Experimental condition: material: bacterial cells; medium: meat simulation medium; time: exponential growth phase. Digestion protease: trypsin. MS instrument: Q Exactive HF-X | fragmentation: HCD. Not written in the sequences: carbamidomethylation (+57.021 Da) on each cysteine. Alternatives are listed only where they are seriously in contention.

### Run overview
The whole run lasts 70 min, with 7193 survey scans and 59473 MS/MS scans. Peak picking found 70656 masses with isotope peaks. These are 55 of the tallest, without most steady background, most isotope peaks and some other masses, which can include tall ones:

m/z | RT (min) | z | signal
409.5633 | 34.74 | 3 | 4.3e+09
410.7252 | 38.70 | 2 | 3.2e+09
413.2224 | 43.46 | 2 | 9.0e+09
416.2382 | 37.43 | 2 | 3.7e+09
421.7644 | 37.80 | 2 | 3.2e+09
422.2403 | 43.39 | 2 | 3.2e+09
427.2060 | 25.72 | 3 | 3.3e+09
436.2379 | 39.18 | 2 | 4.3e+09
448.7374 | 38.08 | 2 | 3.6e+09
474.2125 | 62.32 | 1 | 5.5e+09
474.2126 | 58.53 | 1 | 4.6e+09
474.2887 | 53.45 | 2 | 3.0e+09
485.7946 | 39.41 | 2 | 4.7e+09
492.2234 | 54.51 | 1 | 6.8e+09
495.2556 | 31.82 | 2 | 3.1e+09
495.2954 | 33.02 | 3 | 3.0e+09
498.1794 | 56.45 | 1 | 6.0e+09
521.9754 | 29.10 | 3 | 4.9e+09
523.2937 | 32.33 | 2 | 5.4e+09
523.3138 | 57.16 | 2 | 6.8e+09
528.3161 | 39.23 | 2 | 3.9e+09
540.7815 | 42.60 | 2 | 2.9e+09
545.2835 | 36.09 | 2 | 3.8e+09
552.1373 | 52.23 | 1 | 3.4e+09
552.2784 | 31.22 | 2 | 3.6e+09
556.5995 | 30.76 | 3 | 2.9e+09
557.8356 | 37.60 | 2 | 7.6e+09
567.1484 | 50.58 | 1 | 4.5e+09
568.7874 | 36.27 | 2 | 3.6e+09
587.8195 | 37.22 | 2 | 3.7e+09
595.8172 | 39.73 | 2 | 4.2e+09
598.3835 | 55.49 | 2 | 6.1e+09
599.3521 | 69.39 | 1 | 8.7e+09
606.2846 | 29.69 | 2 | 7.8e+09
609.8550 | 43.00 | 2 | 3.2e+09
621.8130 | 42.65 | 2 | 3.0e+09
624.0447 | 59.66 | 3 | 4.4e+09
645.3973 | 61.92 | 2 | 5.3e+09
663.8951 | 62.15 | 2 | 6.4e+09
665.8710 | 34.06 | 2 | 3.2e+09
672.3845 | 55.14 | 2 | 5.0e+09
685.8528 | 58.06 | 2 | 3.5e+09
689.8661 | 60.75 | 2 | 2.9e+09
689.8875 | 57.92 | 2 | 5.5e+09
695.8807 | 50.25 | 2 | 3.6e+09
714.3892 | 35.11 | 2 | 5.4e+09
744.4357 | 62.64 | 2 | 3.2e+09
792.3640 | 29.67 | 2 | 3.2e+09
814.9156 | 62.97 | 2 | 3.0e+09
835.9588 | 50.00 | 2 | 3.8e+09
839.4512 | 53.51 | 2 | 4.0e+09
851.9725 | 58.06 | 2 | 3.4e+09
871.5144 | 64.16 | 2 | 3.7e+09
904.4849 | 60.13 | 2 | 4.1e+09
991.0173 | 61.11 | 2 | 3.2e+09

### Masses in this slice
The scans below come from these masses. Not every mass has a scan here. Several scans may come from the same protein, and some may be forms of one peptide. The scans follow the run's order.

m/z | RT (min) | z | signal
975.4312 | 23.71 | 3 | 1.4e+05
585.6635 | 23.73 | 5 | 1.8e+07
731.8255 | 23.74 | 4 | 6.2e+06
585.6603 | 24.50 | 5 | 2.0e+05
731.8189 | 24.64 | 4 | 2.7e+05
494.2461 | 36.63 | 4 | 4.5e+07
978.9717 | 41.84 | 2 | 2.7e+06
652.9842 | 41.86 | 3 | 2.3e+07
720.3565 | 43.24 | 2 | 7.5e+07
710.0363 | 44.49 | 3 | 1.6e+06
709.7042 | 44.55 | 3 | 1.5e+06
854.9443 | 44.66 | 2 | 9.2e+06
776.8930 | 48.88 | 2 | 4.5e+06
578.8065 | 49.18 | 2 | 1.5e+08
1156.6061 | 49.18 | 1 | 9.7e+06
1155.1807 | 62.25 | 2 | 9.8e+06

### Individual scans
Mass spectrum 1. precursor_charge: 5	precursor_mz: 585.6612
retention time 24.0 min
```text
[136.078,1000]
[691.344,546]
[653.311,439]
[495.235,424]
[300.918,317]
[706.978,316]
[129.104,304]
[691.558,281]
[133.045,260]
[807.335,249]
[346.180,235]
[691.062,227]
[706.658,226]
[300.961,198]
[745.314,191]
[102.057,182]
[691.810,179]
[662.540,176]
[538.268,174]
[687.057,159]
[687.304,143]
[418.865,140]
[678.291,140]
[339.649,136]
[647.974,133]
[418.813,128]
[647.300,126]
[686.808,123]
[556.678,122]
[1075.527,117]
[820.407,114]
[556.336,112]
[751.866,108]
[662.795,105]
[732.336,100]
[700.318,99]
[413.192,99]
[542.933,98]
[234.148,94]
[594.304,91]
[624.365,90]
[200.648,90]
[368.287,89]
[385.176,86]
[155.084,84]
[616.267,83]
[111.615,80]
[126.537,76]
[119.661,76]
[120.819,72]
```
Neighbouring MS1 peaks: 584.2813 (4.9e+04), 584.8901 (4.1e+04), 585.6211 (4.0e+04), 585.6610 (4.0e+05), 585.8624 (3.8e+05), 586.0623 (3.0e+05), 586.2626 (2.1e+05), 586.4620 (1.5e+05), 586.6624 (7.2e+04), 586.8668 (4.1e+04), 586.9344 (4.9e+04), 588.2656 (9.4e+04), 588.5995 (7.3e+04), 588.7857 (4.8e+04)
Ranked matches:
1. YNREDECGTCHGNGAKPGTEPVTCSK, probability 0.90
Protein: Chaperone protein DnaJ (dnaJ, A0A2R7ZZS2)
Fragment ions:
234.148 y2
495.235 y4
594.304 y5
691.344 y6
346.180 y6++
1075.527 y10
538.268 y10++
751.866 y15++
820.407 y16++
653.311 y19+++
706.658 y20+++
678.291 b5
339.649 b5++
807.335 b6
745.314 b20+++
129.104 y1-H2O
385.176 PGTE internal
102.057 imm(E)
133.045 imm(C(cam))
136.078 imm(Y)

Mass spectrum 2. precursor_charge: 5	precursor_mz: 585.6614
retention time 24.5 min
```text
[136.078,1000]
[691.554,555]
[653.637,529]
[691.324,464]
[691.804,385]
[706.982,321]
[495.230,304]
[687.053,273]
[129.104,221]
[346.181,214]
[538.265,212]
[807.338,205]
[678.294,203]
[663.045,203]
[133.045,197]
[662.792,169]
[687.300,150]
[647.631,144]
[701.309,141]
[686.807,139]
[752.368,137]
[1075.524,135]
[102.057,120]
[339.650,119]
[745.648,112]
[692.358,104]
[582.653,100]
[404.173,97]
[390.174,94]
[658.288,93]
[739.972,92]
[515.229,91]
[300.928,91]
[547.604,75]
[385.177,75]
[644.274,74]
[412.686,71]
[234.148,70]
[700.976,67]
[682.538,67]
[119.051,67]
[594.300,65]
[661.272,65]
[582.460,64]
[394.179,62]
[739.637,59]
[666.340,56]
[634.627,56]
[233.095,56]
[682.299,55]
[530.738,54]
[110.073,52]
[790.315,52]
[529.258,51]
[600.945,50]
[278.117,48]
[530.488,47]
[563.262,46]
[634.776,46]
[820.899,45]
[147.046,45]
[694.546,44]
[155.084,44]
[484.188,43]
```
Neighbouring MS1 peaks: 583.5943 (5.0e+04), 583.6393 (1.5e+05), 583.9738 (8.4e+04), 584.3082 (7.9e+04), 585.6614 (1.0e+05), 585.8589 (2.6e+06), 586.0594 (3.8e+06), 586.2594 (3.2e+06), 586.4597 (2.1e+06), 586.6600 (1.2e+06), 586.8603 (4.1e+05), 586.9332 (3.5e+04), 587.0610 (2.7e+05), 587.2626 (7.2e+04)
The same precursor as scan 1 and at about the same time. The peaks in common include that scan's b5++, b6, y2, y4, y5, y6++, y10 and y10++.
Ranked matches:
1. YNREDECGTCHGNGAKPGTEPVTCSK, probability 0.90
Protein: Chaperone protein DnaJ (dnaJ, A0A2R7ZZS2)
Fragment ions:
234.148 y2
394.179 y3
495.230 y4
594.300 y5
346.181 y6++
1075.524 y10
538.265 y10++
666.340 y13++
278.117 b2
563.262 b4
678.294 b5
339.650 b5++
807.338 b6
404.173 b6++
484.188 b7++
129.104 y1-H2O
529.258 y10-H2O++
661.272 b5-NH3
790.315 b6-NH3
385.177 PGTE internal
515.229 NRED internal
102.057 imm(E)
110.073 imm(H)
133.045 imm(C(cam))
136.078 imm(Y)

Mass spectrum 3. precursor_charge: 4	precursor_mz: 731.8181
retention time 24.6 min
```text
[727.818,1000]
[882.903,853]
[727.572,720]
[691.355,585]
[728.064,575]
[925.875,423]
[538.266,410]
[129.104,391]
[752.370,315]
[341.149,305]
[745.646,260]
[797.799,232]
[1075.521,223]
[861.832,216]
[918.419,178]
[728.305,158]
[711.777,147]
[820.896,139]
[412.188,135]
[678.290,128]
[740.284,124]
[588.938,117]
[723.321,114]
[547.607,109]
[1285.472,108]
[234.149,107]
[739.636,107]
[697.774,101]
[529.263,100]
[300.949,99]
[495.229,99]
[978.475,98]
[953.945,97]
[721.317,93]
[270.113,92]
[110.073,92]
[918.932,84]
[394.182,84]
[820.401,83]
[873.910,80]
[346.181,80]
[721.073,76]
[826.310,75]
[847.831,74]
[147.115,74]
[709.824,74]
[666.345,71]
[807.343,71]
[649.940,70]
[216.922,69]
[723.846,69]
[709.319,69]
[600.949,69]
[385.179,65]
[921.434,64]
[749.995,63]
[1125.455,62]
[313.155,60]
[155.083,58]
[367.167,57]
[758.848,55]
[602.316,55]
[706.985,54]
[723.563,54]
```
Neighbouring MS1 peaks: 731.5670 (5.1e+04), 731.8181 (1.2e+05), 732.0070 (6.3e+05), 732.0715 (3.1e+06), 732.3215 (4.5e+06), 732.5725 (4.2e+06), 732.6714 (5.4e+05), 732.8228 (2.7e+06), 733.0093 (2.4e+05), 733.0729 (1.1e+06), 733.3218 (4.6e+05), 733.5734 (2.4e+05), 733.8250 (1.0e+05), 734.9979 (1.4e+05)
The same neutral mass as scan 1, at another charge. Recurring here: that scan's b5, b6, y2, y4, y6, y6++, y10 and y10++.
Ranked matches:
1. YNREDECGTCHGNGAKPGTEPVTCSK, probability 0.90
Protein: Chaperone protein DnaJ (dnaJ, A0A2R7ZZS2)
Fragment ions:
147.115 y1
234.149 y2
394.182 y3
495.229 y4
691.355 y6
346.181 y6++
820.401 y7
978.475 y9
1075.521 y10
538.266 y10++
602.316 y11++
666.345 y13++
678.290 b5
807.343 b6
1125.455 b9
1285.472 b10
711.777 b11++
740.284 b12++
129.104 y1-H2O
529.263 y10-H2O++
727.572 precursor-NH3++++
385.179 PGTE internal
110.073 imm(H)
727.818 precursor-NH3++++ isotope
728.064 precursor-NH3++++ 2nd isotope

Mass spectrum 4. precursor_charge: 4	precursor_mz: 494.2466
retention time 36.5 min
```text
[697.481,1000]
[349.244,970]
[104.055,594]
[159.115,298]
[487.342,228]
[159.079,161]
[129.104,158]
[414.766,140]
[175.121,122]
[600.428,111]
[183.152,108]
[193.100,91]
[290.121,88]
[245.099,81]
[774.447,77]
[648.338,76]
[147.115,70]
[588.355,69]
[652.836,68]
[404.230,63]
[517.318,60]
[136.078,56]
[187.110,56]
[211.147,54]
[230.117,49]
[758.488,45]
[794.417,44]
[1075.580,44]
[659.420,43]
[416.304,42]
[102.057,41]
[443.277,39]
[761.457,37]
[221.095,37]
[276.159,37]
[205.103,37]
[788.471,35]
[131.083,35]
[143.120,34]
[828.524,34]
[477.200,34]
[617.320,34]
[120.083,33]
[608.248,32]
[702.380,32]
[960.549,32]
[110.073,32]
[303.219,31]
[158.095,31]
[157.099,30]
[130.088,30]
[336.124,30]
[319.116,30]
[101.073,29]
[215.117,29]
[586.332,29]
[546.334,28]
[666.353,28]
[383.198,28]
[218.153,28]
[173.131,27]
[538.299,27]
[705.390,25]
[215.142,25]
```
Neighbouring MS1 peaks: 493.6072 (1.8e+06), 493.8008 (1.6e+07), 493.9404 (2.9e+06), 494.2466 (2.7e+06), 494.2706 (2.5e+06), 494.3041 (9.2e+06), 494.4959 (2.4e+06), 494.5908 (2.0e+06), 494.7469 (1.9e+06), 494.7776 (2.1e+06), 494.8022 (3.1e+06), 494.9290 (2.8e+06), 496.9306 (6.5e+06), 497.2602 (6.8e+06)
Ranked matches:
1. QFHPDINQEAGAEDKFK, probability 0.60
Protein: Chaperone protein DnaJ (dnaJ, A0A2R7ZZS2), if the peptide is right
Fragment ions:
147.115 y1
666.353 y5
794.417 y7
130.088 y1-NH3
648.338 y5-H2O
608.248 b5-NH3
101.073 a1
110.073 imm(H)
120.083 imm(F)

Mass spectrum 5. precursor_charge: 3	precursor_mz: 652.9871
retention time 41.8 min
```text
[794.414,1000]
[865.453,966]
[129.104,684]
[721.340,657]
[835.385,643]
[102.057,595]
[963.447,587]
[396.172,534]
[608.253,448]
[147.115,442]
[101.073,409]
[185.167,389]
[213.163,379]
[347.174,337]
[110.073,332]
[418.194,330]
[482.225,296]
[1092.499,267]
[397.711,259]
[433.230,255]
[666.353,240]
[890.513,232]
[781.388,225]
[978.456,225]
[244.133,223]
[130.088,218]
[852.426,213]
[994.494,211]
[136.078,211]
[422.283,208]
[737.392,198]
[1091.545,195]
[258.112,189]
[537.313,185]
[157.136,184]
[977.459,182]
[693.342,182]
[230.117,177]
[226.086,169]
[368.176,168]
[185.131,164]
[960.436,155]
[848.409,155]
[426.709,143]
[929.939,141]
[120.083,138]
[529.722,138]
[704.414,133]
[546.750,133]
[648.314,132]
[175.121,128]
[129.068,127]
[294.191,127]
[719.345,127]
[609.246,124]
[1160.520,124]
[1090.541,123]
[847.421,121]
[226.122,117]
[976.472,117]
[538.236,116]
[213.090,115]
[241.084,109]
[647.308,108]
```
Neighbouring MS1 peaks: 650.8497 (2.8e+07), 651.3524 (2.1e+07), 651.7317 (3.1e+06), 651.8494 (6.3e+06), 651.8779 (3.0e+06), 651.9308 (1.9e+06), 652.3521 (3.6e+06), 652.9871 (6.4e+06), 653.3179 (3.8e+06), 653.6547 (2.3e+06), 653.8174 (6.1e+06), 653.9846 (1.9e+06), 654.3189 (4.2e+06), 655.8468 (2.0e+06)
Ranked matches:
1. (pyro)-QFHPDINQEAGAEDKFK, probability 0.90
Protein: Chaperone protein DnaJ (dnaJ, A0A2R7ZZS2)
Fragment ions:
147.115 y1
422.283 y3
537.313 y4
666.353 y5
737.392 y6
794.414 y7
397.711 y7++
865.453 y8
433.230 y8++
994.494 y9
781.388 y14++
396.172 b3
608.253 b5
721.340 b6
835.385 b7
418.194 b7++
963.447 b8
482.225 b8++
546.750 b9++
129.104 y1-H2O
130.088 y1-NH3
538.236 b9-NH3++
368.176 a3
693.342 a6
647.308 precursor-NH3+++
129.068 AG internal
213.090 PD internal
230.117 QE-CO internal
244.133 DK internal
258.112 QE internal
101.073 imm(Q)
102.057 imm(E)
110.073 imm(H)
120.083 imm(F)

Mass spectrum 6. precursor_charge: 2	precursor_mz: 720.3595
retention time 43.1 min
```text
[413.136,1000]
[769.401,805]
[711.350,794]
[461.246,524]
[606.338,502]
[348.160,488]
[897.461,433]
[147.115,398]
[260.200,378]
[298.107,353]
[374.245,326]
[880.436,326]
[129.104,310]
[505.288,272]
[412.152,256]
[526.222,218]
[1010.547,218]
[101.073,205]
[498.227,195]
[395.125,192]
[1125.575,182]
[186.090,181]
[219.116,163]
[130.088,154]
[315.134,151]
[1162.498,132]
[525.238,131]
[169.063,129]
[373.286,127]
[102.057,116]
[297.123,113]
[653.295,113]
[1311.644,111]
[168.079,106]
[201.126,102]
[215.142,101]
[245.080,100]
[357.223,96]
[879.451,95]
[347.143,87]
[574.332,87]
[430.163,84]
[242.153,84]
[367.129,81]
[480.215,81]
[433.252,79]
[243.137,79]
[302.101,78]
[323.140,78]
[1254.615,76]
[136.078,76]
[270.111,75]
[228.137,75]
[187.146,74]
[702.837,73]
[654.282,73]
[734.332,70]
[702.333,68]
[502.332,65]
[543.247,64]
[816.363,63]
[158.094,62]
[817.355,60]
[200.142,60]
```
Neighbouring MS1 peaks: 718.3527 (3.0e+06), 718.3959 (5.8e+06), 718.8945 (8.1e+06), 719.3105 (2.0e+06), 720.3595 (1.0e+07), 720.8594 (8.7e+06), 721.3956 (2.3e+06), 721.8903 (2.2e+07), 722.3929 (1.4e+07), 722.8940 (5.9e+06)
Ranked matches:
1. QGEDLQYTMNLK, probability 0.90
Protein: Chaperone protein DnaJ (dnaJ, A0A2R7ZZS2)
Fragment ions:
147.115 y1
260.200 y2
374.245 y3
505.288 y4
606.338 y5
769.401 y6
897.461 y7
1010.547 y8
1125.575 y9
1254.615 y10
1311.644 y11
186.090 b2
315.134 b3
430.163 b4
543.247 b5
129.104 y1-H2O
130.088 y1-NH3
879.451 y7-H2O
880.436 y7-NH3
168.079 b2-H2O
169.063 b2-NH3
297.123 b3-H2O
298.107 b3-NH3
412.152 b4-H2O
413.136 b4-NH3
525.238 b5-H2O
526.222 b5-NH3
653.295 b6-H2O
654.282 b6-NH3
816.363 b7-H2O
817.355 b7-NH3
1162.498 b10-H2O
101.073 a1
158.094 a2
711.350 precursor-H2O++
200.142 NL-CO internal
228.137 NL internal
242.153 LQ internal
245.080 ED internal
302.101 GED internal
347.143 TMN internal
102.057 imm(E)
136.078 imm(Y)

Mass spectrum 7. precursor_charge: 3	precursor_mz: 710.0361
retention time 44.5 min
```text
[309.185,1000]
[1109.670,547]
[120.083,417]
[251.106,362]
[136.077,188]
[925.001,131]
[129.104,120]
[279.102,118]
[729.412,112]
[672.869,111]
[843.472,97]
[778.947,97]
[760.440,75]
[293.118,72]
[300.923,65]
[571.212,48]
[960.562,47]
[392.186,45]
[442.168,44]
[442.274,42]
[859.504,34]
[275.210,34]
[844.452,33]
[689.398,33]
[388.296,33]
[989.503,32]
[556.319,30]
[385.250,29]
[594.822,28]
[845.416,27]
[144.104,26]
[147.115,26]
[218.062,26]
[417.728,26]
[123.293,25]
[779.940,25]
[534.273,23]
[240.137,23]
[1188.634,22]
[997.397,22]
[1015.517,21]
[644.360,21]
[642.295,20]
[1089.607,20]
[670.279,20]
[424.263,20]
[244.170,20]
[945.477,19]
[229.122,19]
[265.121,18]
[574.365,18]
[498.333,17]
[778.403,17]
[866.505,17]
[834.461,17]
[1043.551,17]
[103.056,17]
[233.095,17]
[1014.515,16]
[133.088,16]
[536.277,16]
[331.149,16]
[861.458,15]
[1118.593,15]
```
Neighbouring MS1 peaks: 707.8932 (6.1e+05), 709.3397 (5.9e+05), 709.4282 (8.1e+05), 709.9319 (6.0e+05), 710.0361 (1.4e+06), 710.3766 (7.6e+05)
Ranked matches:
1. DYYEVLGVAKDANDADIKK isolated at M+1, probability 0.99
Protein: Chaperone protein DnaJ (dnaJ, A0A2R7ZZS2)
Fragment ions:
147.115 y1
275.210 y2
388.296 y3
574.365 y5
689.398 y6
989.503 y9
1188.634 y11
594.822 y11++
644.360 y12++
672.869 y13++
729.412 y14++
778.947 y15++
843.472 y16++
925.001 y17++
279.102 b2
442.168 b3
571.212 b4
670.279 b5
129.104 y1-H2O
834.461 y16-H2O++
251.106 a2
392.186 YEV internal
136.077 imm(Y)

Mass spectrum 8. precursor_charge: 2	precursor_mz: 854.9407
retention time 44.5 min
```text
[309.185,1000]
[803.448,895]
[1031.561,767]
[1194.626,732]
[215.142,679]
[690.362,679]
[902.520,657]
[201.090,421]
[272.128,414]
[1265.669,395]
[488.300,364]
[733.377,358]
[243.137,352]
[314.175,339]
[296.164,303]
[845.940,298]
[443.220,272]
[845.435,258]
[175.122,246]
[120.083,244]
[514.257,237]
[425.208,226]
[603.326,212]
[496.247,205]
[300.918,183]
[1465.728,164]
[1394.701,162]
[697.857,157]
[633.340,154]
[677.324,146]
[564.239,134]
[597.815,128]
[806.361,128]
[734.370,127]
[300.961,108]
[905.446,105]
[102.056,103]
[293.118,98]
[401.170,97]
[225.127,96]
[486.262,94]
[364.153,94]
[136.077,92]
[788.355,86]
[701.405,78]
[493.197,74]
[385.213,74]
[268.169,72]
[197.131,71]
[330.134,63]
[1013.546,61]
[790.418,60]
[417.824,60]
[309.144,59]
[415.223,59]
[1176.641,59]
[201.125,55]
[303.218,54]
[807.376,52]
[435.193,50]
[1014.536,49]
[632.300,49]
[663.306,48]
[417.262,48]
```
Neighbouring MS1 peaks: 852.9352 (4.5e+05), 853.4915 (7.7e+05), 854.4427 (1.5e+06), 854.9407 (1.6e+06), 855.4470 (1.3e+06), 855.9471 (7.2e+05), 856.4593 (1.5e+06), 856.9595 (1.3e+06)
Ranked matches:
1. EIAEAYEVLSDANKR isolated at M+1, probability 0.90
Protein: Chaperone protein DnaJ (dnaJ, A0A2R7ZZS2)
Fragment ions:
175.122 y1
303.218 y2
417.262 y3
488.300 y4
603.326 y5
690.362 y6
803.448 y7
902.520 y8
1031.561 y9
1194.626 y10
597.815 y10++
1265.669 y11
633.340 y11++
1394.701 y12
697.857 y12++
733.377 y13++
243.137 b2
314.175 b3
443.220 b4
514.257 b5
677.324 b6
806.361 b7
1013.546 y9-H2O
1014.536 y9-NH3
225.127 b2-H2O
296.164 b3-H2O
425.208 b4-H2O
496.247 b5-H2O
788.355 b7-H2O
102.056 a1
215.142 a2
415.223 a4
486.262 a5
845.435 precursor-H2O++
201.090 AE internal
201.125 LS internal
272.128 AEA internal
293.118 YE internal
364.153 EAY internal
385.213 IAEA internal
435.193 AEAY internal
493.197 EAYE internal
136.077 imm(Y)
845.940 precursor-H2O++ isotope

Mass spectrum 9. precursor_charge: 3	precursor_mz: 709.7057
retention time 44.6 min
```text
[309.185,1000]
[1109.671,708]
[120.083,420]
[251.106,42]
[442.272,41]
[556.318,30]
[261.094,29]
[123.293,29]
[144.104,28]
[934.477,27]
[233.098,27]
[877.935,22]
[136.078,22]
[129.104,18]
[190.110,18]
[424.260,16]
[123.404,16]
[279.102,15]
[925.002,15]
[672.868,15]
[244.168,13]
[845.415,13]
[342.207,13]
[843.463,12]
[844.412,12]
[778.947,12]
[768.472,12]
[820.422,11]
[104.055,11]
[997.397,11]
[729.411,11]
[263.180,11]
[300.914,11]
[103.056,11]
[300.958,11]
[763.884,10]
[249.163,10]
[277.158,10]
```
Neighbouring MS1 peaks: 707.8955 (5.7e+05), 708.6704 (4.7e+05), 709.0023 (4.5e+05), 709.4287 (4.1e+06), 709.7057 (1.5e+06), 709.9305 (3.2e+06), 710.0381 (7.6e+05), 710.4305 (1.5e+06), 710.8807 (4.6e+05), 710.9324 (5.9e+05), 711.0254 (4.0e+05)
Ranked matches:
1. DYYEVLGVAKDANDADIKK, probability 0.90
Protein: Chaperone protein DnaJ (dnaJ, A0A2R7ZZS2)
Fragment ions:
672.868 y13++
729.411 y14++
778.947 y15++
843.463 y16++
925.002 y17++
279.102 b2
129.104 y1-H2O
261.094 b2-H2O
251.106 a2
136.078 imm(Y)

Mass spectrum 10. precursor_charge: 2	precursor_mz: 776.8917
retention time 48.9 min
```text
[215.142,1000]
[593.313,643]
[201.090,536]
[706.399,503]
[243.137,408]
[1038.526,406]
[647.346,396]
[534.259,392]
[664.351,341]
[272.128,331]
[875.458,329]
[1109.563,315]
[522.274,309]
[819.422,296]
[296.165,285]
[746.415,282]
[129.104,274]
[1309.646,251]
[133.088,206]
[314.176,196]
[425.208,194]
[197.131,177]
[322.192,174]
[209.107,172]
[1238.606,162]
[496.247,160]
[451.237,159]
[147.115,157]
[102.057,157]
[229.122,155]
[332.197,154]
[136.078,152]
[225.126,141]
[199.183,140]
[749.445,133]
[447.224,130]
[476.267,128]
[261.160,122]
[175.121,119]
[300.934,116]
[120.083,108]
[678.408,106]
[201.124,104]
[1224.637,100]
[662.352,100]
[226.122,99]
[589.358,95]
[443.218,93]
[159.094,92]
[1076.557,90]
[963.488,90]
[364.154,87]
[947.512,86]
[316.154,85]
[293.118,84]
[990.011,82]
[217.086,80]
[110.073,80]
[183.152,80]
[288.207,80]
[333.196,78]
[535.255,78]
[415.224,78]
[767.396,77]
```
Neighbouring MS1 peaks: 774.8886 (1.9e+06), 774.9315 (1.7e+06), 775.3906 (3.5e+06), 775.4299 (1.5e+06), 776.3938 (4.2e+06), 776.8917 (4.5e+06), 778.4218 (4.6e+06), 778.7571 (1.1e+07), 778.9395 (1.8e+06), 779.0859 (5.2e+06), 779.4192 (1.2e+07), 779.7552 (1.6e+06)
Ranked matches:
1. EIAEAYEVLSDANK isolated at M+1, probability 0.99
Protein: Chaperone protein DnaJ (dnaJ, A0A2R7ZZS2)
Fragment ions:
147.115 y1
261.160 y2
332.197 y3
447.224 y4
534.259 y5
647.346 y6
746.415 y7
875.458 y8
1038.526 y9
1109.563 y10
1238.606 y11
1309.646 y12
243.137 b2
314.176 b3
443.218 b4
129.104 y1-H2O
225.126 b2-H2O
296.165 b3-H2O
425.208 b4-H2O
496.247 b5-H2O
102.057 a1
215.142 a2
415.224 a4
201.090 AE internal
201.124 LS internal
229.122 EV internal
272.128 AEA internal
293.118 YE internal
316.154 LSD internal
364.154 EAY internal
136.078 imm(Y)

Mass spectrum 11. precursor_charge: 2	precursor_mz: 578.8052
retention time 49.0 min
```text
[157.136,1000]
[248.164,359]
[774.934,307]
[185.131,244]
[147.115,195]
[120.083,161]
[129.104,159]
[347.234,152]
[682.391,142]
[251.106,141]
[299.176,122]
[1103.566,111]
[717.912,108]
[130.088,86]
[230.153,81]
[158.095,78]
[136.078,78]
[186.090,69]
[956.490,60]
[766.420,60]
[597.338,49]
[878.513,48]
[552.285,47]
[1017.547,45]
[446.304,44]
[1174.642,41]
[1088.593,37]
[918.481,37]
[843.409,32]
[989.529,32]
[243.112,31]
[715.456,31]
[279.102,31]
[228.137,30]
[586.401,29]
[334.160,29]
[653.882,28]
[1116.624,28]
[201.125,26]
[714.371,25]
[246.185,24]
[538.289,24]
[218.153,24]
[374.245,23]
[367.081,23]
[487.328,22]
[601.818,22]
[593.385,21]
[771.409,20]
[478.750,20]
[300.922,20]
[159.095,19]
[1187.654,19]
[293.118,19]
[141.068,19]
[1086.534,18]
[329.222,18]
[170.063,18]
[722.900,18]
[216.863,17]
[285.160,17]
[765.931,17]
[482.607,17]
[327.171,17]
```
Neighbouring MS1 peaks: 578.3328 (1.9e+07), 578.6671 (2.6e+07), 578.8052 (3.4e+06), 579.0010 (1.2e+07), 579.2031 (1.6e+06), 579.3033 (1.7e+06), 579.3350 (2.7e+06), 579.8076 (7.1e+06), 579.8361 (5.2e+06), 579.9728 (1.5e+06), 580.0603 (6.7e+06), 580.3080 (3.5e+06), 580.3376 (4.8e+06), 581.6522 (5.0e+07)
Ranked matches:
1. DYYEVLGVAK, probability 0.90
Protein: Chaperone protein DnaJ (dnaJ, A0A2R7ZZS2)
Fragment ions:
147.115 y1
218.153 y2
374.245 y4
487.328 y5
586.401 y6
878.513 y8
279.102 b2
129.104 y1-H2O
130.088 y1-NH3
201.125 y2-NH3
251.106 a2
136.078 imm(Y)

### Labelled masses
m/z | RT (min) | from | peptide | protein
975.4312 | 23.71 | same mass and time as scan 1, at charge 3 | YNREDECGTCHGNGAKPGTEPVTCSK | dnaJ
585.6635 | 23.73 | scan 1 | YNREDECGTCHGNGAKPGTEPVTCSK | dnaJ
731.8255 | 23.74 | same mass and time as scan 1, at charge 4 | YNREDECGTCHGNGAKPGTEPVTCSK | dnaJ
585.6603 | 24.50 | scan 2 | YNREDECGTCHGNGAKPGTEPVTCSK | dnaJ
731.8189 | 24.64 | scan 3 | YNREDECGTCHGNGAKPGTEPVTCSK | dnaJ
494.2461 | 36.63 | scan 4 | QFHPDINQEAGAEDKFK (uncertain) | dnaJ, if the peptide is right
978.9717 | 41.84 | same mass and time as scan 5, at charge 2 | (pyro)-QFHPDINQEAGAEDKFK | dnaJ
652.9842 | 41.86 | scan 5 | (pyro)-QFHPDINQEAGAEDKFK | dnaJ
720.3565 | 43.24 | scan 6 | QGEDLQYTMNLK | dnaJ
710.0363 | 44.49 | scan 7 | DYYEVLGVAKDANDADIKK isolated at M+1 | dnaJ
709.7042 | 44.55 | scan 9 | DYYEVLGVAKDANDADIKK | dnaJ
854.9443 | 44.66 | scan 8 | EIAEAYEVLSDANKR isolated at M+1 | dnaJ
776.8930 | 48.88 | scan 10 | EIAEAYEVLSDANK isolated at M+1 | dnaJ
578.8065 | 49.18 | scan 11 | DYYEVLGVAK | dnaJ
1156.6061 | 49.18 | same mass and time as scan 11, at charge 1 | DYYEVLGVAK | dnaJ
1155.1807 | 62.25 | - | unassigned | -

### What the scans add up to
- Scans 1, 2, 3, 5, 6, 7, 8, 9, 10 and 11: 7 peptides of Chaperone protein DnaJ (dnaJ, A0A2R7ZZS2). These scans cover residues 5-23, 31-62, 124-135 and 149-174 of its 391 residues. Scan 4 may belong here too.